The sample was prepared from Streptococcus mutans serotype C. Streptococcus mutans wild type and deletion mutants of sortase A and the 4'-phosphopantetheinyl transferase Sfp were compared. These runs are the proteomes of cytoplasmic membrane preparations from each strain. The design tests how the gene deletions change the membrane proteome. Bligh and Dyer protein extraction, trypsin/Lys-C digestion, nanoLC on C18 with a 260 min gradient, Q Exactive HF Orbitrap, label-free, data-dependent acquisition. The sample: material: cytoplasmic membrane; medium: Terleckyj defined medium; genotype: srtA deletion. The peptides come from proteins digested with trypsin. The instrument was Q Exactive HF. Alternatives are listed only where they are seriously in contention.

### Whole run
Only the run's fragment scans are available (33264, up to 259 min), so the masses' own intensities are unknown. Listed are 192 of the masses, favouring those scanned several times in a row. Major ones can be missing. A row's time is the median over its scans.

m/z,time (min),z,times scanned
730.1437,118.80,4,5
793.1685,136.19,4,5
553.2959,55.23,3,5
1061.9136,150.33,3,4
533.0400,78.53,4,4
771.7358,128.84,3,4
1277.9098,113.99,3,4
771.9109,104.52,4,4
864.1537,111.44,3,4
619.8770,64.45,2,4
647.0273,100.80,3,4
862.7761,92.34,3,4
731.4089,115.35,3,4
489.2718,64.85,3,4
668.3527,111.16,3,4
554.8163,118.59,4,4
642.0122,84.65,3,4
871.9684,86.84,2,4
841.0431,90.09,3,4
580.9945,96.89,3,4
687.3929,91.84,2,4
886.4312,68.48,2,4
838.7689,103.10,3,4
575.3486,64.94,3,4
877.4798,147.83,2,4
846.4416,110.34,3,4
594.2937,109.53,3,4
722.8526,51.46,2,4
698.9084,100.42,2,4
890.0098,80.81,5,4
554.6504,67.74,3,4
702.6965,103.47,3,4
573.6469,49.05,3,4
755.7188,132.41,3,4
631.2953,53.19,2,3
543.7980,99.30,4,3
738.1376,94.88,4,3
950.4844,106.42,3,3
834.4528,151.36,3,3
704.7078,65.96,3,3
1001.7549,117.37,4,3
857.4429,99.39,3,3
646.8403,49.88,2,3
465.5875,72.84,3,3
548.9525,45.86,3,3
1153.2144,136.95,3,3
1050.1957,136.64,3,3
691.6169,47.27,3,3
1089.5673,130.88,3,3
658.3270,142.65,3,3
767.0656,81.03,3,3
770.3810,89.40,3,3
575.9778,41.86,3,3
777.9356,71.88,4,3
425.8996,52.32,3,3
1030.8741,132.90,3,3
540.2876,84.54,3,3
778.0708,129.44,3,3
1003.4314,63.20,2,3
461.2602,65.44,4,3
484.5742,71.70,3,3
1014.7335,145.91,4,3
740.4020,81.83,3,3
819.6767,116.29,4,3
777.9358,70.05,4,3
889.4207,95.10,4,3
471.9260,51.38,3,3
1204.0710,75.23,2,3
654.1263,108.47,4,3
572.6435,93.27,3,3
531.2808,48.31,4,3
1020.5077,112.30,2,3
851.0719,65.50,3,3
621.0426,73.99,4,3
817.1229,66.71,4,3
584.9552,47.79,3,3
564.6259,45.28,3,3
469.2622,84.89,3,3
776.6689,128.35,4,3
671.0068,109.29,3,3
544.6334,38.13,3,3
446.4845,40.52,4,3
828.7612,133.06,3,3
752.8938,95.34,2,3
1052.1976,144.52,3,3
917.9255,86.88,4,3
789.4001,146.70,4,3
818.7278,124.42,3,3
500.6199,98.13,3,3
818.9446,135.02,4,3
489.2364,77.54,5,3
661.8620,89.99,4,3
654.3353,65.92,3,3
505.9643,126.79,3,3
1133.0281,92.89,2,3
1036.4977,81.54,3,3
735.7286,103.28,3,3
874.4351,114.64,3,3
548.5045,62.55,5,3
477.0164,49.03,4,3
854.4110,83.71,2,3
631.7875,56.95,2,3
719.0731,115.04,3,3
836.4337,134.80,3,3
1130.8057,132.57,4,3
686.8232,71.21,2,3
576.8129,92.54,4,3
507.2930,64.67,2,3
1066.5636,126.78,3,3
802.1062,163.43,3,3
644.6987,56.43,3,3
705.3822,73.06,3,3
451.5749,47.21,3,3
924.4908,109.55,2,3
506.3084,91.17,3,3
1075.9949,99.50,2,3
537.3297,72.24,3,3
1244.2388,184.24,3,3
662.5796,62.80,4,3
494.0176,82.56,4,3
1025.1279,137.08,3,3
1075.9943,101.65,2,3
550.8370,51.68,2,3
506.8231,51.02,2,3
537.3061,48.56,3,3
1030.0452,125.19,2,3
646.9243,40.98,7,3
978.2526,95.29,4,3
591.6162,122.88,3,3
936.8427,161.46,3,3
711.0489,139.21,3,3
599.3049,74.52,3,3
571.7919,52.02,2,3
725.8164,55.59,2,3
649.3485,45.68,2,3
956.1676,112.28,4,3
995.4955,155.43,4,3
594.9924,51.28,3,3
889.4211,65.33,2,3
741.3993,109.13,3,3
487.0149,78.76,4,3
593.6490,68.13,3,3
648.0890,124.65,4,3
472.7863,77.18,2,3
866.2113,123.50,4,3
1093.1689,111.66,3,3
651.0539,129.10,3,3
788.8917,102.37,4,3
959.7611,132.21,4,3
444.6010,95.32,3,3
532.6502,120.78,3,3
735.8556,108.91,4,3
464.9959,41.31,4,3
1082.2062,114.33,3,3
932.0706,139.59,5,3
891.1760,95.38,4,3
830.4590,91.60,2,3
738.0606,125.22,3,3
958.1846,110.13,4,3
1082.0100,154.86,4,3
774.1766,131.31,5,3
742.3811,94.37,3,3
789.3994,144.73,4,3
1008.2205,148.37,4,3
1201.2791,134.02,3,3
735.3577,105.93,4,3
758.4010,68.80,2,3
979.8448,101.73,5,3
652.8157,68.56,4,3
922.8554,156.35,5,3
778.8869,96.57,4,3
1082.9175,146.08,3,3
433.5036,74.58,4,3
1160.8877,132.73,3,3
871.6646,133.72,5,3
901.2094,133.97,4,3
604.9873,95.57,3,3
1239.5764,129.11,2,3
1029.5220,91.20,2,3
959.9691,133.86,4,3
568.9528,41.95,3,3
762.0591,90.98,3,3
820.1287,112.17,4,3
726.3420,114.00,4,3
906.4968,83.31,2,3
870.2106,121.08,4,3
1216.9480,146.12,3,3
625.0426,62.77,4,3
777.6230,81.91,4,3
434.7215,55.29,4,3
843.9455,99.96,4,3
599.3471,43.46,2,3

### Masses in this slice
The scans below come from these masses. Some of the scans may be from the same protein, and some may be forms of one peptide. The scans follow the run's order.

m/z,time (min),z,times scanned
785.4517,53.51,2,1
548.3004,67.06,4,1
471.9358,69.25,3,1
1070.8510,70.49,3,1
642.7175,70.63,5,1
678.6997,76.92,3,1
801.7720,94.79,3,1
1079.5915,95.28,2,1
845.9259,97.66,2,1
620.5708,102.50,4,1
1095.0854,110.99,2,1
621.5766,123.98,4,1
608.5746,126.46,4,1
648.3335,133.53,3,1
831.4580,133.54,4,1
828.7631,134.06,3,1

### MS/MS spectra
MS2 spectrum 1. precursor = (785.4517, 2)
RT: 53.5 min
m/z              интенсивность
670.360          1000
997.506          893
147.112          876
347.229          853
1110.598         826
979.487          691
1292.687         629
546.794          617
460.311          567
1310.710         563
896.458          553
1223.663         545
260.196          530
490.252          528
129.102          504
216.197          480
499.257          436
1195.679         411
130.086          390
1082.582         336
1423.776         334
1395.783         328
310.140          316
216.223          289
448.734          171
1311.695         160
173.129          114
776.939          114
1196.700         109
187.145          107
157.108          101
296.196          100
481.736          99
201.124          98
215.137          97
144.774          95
Likeliest peptide: RQAVTNPETILSIK (prob. 99%)
Assigned peaks: 147.11 (y1), 260.20 (y2), 347.23 (y3), 460.31 (y4), 670.36 (b6), 896.46 (b8), 448.73 (b8(2+)), 997.51 (b9), 499.26 (b9(2+)), 1110.60 (b10), 1223.66 (b11), 1310.71 (b12), 1423.78 (b13), 129.10 (y1-H2O), 130.09 (y1-NH3), 1196.70 (y11-H2O), 1395.78 (y13-H2O), 979.49 (b9-H2O), 490.25 (b9-H2O(2+)), 546.79 (b10-H2O(2+)), 1292.69 (b12-H2O), 1195.68 (a11), 776.94 (parent-NH3(2+)), 173.13 (internal VT-CO), 187.15 (internal TI-CO), 201.12 (internal VT), 215.14 (internal TI)

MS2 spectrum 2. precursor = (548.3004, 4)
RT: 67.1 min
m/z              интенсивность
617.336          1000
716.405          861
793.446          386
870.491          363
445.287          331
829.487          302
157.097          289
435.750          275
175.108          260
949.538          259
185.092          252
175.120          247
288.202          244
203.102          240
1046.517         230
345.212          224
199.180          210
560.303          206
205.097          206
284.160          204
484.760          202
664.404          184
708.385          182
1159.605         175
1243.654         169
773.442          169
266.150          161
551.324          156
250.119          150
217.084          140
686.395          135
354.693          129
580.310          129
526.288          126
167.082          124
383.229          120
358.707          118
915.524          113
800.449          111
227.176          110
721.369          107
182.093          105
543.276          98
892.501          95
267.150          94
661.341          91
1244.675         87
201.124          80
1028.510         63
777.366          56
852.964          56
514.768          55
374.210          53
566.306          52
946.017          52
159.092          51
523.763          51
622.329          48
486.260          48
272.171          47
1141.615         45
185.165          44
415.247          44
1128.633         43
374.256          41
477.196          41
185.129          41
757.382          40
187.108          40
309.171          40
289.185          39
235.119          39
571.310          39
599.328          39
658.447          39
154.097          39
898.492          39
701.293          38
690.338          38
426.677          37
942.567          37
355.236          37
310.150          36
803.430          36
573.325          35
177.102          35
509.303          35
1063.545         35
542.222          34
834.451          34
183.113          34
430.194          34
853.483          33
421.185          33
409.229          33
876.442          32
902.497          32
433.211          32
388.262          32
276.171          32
Likeliest peptide: TTPSVVSFKN[Deamidated]GEIIVGDAAKR (prob. 98%)
Assigned peaks: 175.12 (y1), 374.26 (y3), 445.29 (y4), 617.34 (y6), 309.17 (y6(2+)), 716.41 (y7), 358.71 (y7(2+)), 829.49 (y8), 415.25 (y8(2+)), 942.57 (y9), 1128.63 (y11), 1243.65 (y12), 622.33 (y12(2+)), 803.43 (y15(2+)), 852.96 (y16(2+)), 902.50 (y17(2+)), 946.02 (y18(2+)), 203.10 (b2), 486.26 (b5), 599.33 (y6-H2O), 185.09 (b2-H2O), 175.11 (a2), 266.15 (internal PSV-H2O), 284.16 (internal PSV), 383.23 (internal PSVV), 430.19 (internal KN[Deamidated]GE)

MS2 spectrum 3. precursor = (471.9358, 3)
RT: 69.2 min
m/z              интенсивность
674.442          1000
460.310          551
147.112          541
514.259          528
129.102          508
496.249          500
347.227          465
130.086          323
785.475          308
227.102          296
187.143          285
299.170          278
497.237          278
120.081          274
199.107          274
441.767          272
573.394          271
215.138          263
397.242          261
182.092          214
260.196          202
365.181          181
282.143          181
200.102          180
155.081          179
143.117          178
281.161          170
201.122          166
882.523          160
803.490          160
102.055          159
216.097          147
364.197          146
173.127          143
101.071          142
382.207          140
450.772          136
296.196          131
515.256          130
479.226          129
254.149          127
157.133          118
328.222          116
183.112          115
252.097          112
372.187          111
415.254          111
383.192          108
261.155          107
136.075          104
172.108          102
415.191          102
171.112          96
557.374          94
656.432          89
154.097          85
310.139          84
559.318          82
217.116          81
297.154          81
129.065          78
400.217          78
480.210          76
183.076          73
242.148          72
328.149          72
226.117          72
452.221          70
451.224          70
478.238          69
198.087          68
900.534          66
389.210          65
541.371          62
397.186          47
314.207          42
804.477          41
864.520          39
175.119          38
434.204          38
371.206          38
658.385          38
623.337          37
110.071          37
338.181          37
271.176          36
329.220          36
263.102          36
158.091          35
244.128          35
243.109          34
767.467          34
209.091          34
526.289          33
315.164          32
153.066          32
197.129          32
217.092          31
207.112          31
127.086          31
Relative to scan 1, the neutral mass is about 156.10 Da lighter. Shared peaks include scan 1's y1, y2, y3 and y4. Shifted by that mass: scan 1's b6 to 514.26 (b5 here).
Likeliest peptide: QAVTNPETILSIK (prob. 99%)
Assigned peaks: 147.11 (y1), 260.20 (y2), 347.23 (y3), 460.31 (y4), 573.39 (y5), 674.44 (y6), 803.49 (y7), 900.53 (y8), 450.77 (y8(2+)), 200.10 (b2), 299.17 (b3), 400.22 (b4), 514.26 (b5), 129.10 (y1-H2O), 130.09 (y1-NH3), 329.22 (y3-H2O), 656.43 (y6-H2O), 785.48 (y7-H2O), 882.52 (y8-H2O), 441.77 (y8-H2O(2+)), 182.09 (b2-H2O), 183.08 (b2-NH3), 281.16 (b3-H2O), 282.14 (b3-NH3), 382.21 (b4-H2O), 383.19 (b4-NH3), 496.25 (b5-H2O), 497.24 (b5-NH3), 101.07 (a1), 172.11 (a2), 271.18 (a3), 143.12 (internal AV-CO), 171.11 (internal AV), 173.13 (internal VT-CO), 183.11 (internal VT-H2O), 187.14 (internal TI-CO), 197.13 (internal TI-H2O), 198.09 (internal TN-H2O), 199.11 (internal PE-CO), 201.12 (internal VT), 209.09 (internal PE-H2O), 215.14 (internal TI), 216.10 (internal TN), 227.10 (internal PE), 296.20 (internal ILS-H2O), 297.15 (internal VTN-H2O), 310.14 (internal PET-H2O), 314.21 (internal ILS), 315.16 (internal VTN), 328.15 (internal PET), 328.22 (internal TIL), 415.25 (internal TILS), 102.06 (imm. E)

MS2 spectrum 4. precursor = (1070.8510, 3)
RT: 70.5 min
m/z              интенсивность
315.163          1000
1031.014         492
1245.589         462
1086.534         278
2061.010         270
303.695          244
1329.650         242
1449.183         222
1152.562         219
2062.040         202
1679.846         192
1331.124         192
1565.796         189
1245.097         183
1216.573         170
Likeliest peptide: SQVFSTAADN[Deamidated]QPAVDIHVLQGERPMAADNK (prob. 20%); else SQVFSTAADNQ[Deamidated]PAVDIHVLQGERPMAADNK (prob. 15%)
Positional isomers that this scan does not fully resolve.
Assigned peaks for the first candidate: 1216.57 (y11), 1329.65 (y12), 1565.80 (y14), 2061.01 (y19), 1031.01 (y19(2+)), 1152.56 (y21(2+)), 1245.59 (y23(2+)), 315.16 (b3), 1086.53 (y20-NH3(2+))

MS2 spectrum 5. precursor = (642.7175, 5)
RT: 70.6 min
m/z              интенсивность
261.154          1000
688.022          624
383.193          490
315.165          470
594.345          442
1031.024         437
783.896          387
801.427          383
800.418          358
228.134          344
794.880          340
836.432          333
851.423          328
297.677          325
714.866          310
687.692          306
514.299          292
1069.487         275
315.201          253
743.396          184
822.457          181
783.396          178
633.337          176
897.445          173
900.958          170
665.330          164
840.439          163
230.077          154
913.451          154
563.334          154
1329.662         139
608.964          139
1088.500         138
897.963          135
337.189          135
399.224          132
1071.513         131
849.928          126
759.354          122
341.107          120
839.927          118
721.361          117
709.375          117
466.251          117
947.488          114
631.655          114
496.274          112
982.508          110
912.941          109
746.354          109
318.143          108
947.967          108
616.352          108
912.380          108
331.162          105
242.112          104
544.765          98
Likeliest peptide: SQVFSTAADNQPAVDIHVLQGERPMAADNK (prob. 90%)
Assigned peaks: 261.15 (y2), 746.35 (y7), 1088.50 (y10), 544.77 (y10(2+)), 1329.66 (y12), 665.33 (y12(2+)), 714.87 (y13(2+)), 783.40 (y14(2+)), 839.93 (y15(2+)), 897.45 (y16(2+)), 631.66 (y17(3+)), 982.51 (y18(2+)), 1031.02 (y19(2+)), 687.69 (y19(3+)), 315.17 (b3), 721.36 (b7), 331.16 (internal STAA), 383.19 (internal PAVD), 399.22 (internal AVDI), 496.27 (internal PAVDI), 633.34 (internal PAVDIH), 688.02 (y19(3+) isotope)

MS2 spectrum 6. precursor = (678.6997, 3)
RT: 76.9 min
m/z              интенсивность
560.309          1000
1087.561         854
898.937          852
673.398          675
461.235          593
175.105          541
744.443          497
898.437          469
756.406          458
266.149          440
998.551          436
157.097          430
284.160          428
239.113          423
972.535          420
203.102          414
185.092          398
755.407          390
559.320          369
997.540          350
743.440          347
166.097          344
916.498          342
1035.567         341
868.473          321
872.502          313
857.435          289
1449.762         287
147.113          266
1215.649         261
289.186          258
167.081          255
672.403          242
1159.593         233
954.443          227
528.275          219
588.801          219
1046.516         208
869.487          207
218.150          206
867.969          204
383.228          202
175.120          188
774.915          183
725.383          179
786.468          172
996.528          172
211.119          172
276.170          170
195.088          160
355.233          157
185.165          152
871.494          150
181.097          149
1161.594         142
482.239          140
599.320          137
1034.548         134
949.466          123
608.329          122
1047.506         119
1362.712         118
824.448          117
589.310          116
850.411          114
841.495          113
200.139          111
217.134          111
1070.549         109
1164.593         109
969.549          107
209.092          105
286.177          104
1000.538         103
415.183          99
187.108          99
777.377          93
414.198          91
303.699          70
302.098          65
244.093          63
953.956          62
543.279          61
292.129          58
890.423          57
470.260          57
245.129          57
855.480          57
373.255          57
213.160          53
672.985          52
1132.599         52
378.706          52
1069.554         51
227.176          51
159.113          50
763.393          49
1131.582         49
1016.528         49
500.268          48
Against scan 2, this peptide measures about 156.10 Da lighter. Recurring here: scan 2's b2. Shifted by that mass: scan 2's y4 to 289.19 (y3 here), y6 to 461.24 (y5 here), y7 to 560.31 (y6 here), y8 to 673.40 (y7 here), y9 to 786.47 (y8 here).
Likeliest peptide: TTPSVVSFKN[Deamidated]GEIIVGDAAK (prob. 99%)
Assigned peaks: 147.11 (y1), 218.15 (y2), 289.19 (y3), 461.24 (y5), 560.31 (y6), 673.40 (y7), 786.47 (y8), 972.54 (y10), 1087.56 (y11), 1215.65 (y12), 608.33 (y12(2+)), 1362.71 (y13), 1449.76 (y14), 725.38 (y14(2+)), 774.92 (y15(2+)), 824.45 (y16(2+)), 867.97 (y17(2+)), 916.50 (y18(2+)), 203.10 (b2), 200.14 (y2-H2O), 543.28 (y6-NH3), 1069.55 (y11-H2O), 1070.55 (y11-NH3), 599.32 (y12-H2O(2+)), 185.09 (b2-H2O), 175.11 (a2), 244.09 (internal GDA), 266.15 (internal PSV-H2O), 284.16 (internal PSV), 286.18 (internal SVV), 302.10 (internal N[Deamidated]GE), 383.23 (internal PSVV), 415.18 (internal N[Deamidated]GEI), 470.26 (internal PSVVS), 868.47 (y17(2+) isotope)

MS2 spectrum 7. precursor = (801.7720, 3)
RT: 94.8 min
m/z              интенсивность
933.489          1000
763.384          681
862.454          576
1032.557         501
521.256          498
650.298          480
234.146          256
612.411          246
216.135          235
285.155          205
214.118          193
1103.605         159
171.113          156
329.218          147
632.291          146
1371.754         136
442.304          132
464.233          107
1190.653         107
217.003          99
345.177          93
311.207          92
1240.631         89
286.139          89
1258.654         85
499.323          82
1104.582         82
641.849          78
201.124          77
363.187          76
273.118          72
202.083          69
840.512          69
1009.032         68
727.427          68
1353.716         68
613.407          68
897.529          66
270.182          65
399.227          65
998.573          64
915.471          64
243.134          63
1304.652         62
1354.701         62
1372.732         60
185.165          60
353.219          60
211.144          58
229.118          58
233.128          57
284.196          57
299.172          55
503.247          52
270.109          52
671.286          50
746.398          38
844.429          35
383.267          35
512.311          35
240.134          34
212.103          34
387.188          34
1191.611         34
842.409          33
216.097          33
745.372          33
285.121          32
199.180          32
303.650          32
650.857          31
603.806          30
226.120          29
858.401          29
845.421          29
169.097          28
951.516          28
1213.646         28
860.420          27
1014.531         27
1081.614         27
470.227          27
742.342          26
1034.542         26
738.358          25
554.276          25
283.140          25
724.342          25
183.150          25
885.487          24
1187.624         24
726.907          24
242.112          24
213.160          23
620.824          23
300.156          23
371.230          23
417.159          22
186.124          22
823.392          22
Likeliest peptide: SKIIGIDLGTTNSAVAVLEGTESK (prob. 99%)
Assigned peaks: 234.15 (y2), 363.19 (y3), 464.23 (y4), 521.26 (y5), 650.30 (y6), 763.38 (y7), 862.45 (y8), 933.49 (y9), 1032.56 (y10), 1103.61 (y11), 1304.65 (y13), 216.14 (b2), 329.22 (b3), 442.30 (b4), 499.32 (b5), 612.41 (b6), 727.43 (b7), 840.51 (b8), 897.53 (b9), 998.57 (b10), 650.86 (b13(2+)), 1371.75 (b14), 345.18 (y3-H2O), 503.25 (y5-H2O), 632.29 (y6-H2O), 745.37 (y7-H2O), 844.43 (y8-H2O), 845.42 (y8-NH3), 915.47 (y9-H2O), 1014.53 (y10-H2O), 311.21 (b3-H2O), 1081.61 (b11-H2O), 641.85 (b13-H2O(2+)), 1353.72 (b14-H2O), 1354.70 (b14-NH3), 726.91 (b15-H2O(2+)), 171.11 (internal IG), 185.17 (internal VL-CO), 201.12 (internal ID-CO), 202.08 (internal NS), 213.16 (internal VL), 216.10 (internal TN), 229.12 (internal ID), 243.13 (internal LE), 270.18 (internal VAV), 273.12 (internal NSA), 284.20 (internal IIG), 286.14 (internal GID), 300.16 (internal LEG), 383.27 (internal VAVL), 387.19 (internal DLGT), 399.23 (internal IGID), 417.16 (internal EGTE)

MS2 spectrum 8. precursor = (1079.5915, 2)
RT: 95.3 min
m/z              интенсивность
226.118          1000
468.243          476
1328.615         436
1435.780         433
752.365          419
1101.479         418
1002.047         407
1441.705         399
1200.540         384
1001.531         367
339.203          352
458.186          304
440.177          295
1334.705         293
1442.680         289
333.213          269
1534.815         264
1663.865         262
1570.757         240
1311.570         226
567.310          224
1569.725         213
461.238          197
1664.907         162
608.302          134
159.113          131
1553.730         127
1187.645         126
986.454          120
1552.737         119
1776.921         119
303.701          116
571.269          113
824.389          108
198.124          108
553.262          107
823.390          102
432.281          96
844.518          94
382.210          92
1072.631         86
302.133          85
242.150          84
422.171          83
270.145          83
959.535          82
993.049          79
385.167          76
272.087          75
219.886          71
Likeliest peptide: GVPQIEVTFDIDKNGIVSVK (prob. 99%)
Assigned peaks: 333.21 (y3), 432.28 (y4), 844.52 (y8), 959.54 (y9), 1072.63 (y10), 1187.65 (y11), 1334.71 (y12), 1435.78 (y13), 1534.82 (y14), 1663.87 (y15), 1001.53 (y18(2+)), 382.21 (b4), 993.05 (y18-NH3(2+)), 339.20 (internal PQI), 468.24 (internal PQIE), 567.31 (internal PQIEV)
Likely interfering peptide: SVDSSIQIQVDYAGSFGDAAK/2 at m/z 1079.52, with 302.13 (b3), 608.30 (y6), 823.39 (y9), 986.45 (y10), 1101.48 (y11), 1200.54 (y12)

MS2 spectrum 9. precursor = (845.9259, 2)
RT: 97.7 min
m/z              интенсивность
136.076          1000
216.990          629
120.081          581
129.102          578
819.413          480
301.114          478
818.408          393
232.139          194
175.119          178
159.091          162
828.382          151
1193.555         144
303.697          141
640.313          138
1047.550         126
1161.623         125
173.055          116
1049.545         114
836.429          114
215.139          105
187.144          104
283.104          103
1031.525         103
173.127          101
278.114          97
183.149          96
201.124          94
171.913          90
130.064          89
Likeliest peptide: ENGIDLSTDKMALQR (prob. 60%)
Assigned peaks: 175.12 (y1), 1049.55 (y9), 301.11 (b3), 1031.53 (y9-H2O), 283.10 (b3-H2O)

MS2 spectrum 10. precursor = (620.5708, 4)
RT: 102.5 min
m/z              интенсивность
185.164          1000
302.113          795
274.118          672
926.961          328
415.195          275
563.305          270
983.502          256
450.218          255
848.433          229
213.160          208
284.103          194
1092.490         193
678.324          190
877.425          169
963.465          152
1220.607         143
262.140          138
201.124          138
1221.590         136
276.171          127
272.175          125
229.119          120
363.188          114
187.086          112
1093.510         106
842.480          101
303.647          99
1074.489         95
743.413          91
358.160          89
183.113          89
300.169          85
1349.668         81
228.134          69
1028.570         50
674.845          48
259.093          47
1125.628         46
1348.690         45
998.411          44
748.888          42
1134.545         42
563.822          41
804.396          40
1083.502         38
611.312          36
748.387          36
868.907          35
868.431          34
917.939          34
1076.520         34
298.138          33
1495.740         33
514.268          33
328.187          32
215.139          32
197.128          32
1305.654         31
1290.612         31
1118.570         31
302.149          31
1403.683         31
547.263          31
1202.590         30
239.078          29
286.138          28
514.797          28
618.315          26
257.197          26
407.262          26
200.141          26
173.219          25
Likeliest peptide: VIDWLVEEFKKEN[Deamidated]GIDLSTDK (prob. 99%)
Assigned peaks: 262.14 (y2), 363.19 (y3), 450.22 (y4), 563.31 (y5), 678.32 (y6), 848.43 (y8), 963.47 (y9), 1092.49 (y10), 1220.61 (y11), 1348.69 (y12), 674.85 (y12(2+)), 1495.74 (y13), 748.39 (y13(2+)), 877.43 (y15(2+)), 926.96 (y16(2+)), 618.32 (y16(3+)), 983.50 (y17(2+)), 213.16 (b2), 328.19 (b3), 514.27 (b4), 1074.49 (y10-H2O), 1202.59 (y11-H2O), 804.40 (y14-NH3(2+)), 868.43 (y15-H2O(2+)), 868.91 (y15-NH3(2+)), 917.94 (y16-H2O(2+)), 185.16 (a2), 183.11 (internal LS-H2O), 201.12 (internal LS), 229.12 (internal ID), 257.20 (internal KK), 259.09 (internal EE), 272.18 (internal WL-CO), 274.12 (internal DW-CO), 276.17 (internal FK), 286.14 (internal N[Deamidated]GI), 300.17 (internal WL), 302.11 (internal DW), 358.16 (internal VEE), 415.20 (internal IDW), 748.89 (y13(2+) isotope)

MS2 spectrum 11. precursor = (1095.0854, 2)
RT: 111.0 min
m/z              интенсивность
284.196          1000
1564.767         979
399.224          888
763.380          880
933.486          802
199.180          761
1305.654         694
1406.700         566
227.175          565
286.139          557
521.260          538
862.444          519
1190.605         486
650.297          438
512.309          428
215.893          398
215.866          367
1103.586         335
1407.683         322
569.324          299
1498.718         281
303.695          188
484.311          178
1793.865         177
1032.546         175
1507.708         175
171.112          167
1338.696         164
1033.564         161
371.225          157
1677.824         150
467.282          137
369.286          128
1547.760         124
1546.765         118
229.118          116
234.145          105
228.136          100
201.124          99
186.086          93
Relative to scan 7, this peptide measures about 214.14 Da lighter. Recurring here: scan 7's y2, y5, y6, y7, y8, y9, y10 and y11.
Likeliest peptide: IIGIDLGTTN[Deamidated]SAVAVLEGTESK (prob. 99%)
Assigned peaks: 234.15 (y2), 521.26 (y5), 650.30 (y6), 763.38 (y7), 862.44 (y8), 933.49 (y9), 1032.55 (y10), 1103.59 (y11), 1190.61 (y12), 1305.65 (y13), 1406.70 (y14), 1564.77 (y16), 1677.82 (y17), 227.18 (b2), 284.20 (b3), 512.31 (b5), 1546.77 (y16-H2O), 1547.76 (y16-NH3), 199.18 (a2), 484.31 (a5), 171.11 (internal IG), 201.12 (internal ID-CO), 229.12 (internal ID), 286.14 (internal GID), 399.22 (internal IGID)

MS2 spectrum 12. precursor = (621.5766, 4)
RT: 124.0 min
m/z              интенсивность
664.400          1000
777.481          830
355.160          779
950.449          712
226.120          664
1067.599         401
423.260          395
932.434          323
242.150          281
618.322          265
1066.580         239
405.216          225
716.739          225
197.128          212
Likeliest peptide: VSANGKEYTPQEISAMILQYLK (prob. 60%)
Assigned peaks: 423.26 (y3), 664.40 (y5), 777.48 (y6), 1066.58 (y9), 950.45 (b9), 355.16 (b4-NH3), 932.43 (b9-H2O), 242.15 (internal LQ)

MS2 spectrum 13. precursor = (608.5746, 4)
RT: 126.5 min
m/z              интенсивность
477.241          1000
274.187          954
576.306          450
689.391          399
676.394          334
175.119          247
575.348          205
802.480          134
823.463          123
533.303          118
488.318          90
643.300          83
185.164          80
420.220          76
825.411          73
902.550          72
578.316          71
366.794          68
Likeliest peptide: QALSDAGLSLSEIDEVILVGGSTR isolated at M+1 (prob. 90%)
Assigned peaks: 175.12 (y1), 420.22 (y4), 477.24 (y5), 576.31 (y6), 689.39 (y7), 802.48 (y8), 643.30 (b7), 825.41 (b9-H2O)

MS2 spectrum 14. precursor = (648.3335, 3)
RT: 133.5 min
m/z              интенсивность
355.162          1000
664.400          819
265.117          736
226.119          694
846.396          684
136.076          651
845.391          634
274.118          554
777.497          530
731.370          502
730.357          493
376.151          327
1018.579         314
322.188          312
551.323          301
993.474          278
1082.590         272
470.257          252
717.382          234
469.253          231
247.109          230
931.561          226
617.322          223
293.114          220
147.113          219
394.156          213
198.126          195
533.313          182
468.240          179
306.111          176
Likeliest peptide: EYTPQEISAM[Oxidation]ILQYLK (prob. 90%)
Assigned peaks: 147.11 (y1), 551.32 (y4), 664.40 (y5), 777.50 (y6), 1082.59 (y9), 293.11 (b2), 394.16 (b3), 931.56 (y8-CH4SO), 376.15 (b3-H2O), 265.12 (a2), 306.11 (internal SAM[Oxidation]), 355.16 (internal PQE), 136.08 (imm. Y)

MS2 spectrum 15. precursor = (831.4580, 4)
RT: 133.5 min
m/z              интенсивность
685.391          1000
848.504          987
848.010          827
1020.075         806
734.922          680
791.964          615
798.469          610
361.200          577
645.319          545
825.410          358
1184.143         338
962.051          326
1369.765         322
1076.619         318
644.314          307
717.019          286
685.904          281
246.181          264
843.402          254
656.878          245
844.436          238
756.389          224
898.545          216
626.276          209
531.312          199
Likeliest peptide: QALSDAGLSLSEIDEVILVGGSTRIPAVVDAVK (prob. 90%)
Assigned peaks: 246.18 (y2), 531.31 (y5), 798.47 (y8), 656.88 (y13(2+)), 1369.77 (y14), 685.39 (y14(2+)), 734.92 (y15(2+)), 848.01 (y17(2+)), 962.05 (y19(2+)), 1184.14 (y23(2+)), 756.39 (b8), 626.28 (b7-NH3), 825.41 (b9-H2O)

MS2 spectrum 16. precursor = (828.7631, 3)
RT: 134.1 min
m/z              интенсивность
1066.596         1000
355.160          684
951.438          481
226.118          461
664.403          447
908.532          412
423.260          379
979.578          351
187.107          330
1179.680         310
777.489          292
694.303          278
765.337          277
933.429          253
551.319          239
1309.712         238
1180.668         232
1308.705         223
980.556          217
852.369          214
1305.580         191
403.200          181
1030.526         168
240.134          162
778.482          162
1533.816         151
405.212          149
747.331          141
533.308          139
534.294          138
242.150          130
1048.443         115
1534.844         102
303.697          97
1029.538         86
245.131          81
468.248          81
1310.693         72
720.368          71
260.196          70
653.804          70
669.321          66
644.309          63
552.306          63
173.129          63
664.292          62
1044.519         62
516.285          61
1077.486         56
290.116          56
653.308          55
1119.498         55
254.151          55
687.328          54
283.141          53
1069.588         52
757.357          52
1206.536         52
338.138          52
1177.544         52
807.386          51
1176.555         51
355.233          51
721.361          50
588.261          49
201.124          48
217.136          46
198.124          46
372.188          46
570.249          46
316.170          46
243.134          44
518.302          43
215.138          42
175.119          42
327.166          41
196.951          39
Relative to scan 14, this peptide measures about 541.29 Da heavier. Recurring here: that scan's y4, y5 and y6.
Likeliest peptide: VSAN[Deamidated]GKEYTPQEISAMILQYLK (prob. 80%)
Assigned peaks: 260.20 (y2), 423.26 (y3), 551.32 (y4), 664.40 (y5), 777.49 (y6), 908.53 (y7), 979.58 (y8), 1066.60 (y9), 1179.68 (y10), 1308.71 (y11), 1533.82 (y13), 187.11 (b2), 687.33 (b7), 951.44 (b9), 1176.56 (b11), 1305.58 (b12), 653.31 (b12(2+)), 533.31 (y4-H2O), 534.29 (y4-NH3), 240.13 (b3-H2O), 355.16 (b4-H2O), 669.32 (b7-H2O), 933.43 (b9-H2O), 644.31 (b12-H2O(2+)), 173.13 (internal IS-CO), 198.12 (internal PQ-CO), 201.12 (internal IS), 215.14 (internal EI-CO), 217.14 (internal MI-CO), 226.12 (internal PQ), 242.15 (internal LQ), 243.13 (internal EI), 245.13 (internal MI), 290.12 (internal SAM), 316.17 (internal AMI), 327.17 (internal TPQ), 355.23 (internal ILQ), 372.19 (internal AN[Deamidated]GK), 403.20 (internal ISAM), 405.21 (internal LQY), 468.25 (internal PQEI), 653.80 (b12(2+) isotope), 1309.71 (y11 isotope)

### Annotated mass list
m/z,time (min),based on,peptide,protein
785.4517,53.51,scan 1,RQAVTNPETILSIK,dnaK
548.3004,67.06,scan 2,TTPSVVSFKN[Deamidated]GEIIVGDAAKR,dnaK
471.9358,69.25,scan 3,QAVTNPETILSIK,dnaK
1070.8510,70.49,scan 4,SQVFSTAADN[Deamidated]QPAVDIHVLQGERPMAADNK (only a guess),"dnaK, if the peptide is right"
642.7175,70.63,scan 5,SQVFSTAADNQPAVDIHVLQGERPMAADNK,dnaK
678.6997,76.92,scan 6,TTPSVVSFKN[Deamidated]GEIIVGDAAK,dnaK
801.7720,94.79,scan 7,SKIIGIDLGTTNSAVAVLEGTESK,dnaK
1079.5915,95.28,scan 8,GVPQIEVTFDIDKNGIVSVK,dnaK
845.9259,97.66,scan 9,ENGIDLSTDKMALQR (uncertain),"dnaK, if the peptide is right"
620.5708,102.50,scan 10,VIDWLVEEFKKEN[Deamidated]GIDLSTDK,dnaK
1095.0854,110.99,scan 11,IIGIDLGTTN[Deamidated]SAVAVLEGTESK,dnaK
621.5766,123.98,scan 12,VSANGKEYTPQEISAMILQYLK (uncertain),"dnaK, if the peptide is right"
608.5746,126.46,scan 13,QALSDAGLSLSEIDEVILVGGSTR isolated at M+1,dnaK
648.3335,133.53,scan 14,EYTPQEISAM[Oxidation]ILQYLK,dnaK
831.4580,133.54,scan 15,QALSDAGLSLSEIDEVILVGGSTRIPAVVDAVK,dnaK
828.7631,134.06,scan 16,VSAN[Deamidated]GKEYTPQEISAMILQYLK (uncertain),"dnaK, if the peptide is right"

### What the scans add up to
- Scans 1, 2, 3, 5, 6, 7, 8, 10, 11, 13, 14 and 15: 12 peptides of Chaperone protein DnaK (dnaK, O06942). These scans cover residues 2-25, 35-68, 83-98, 206-226, 292-324, 393-422 and 438-457 of its 612 residues. Scans 4, 9, 12 and 16 may belong here too.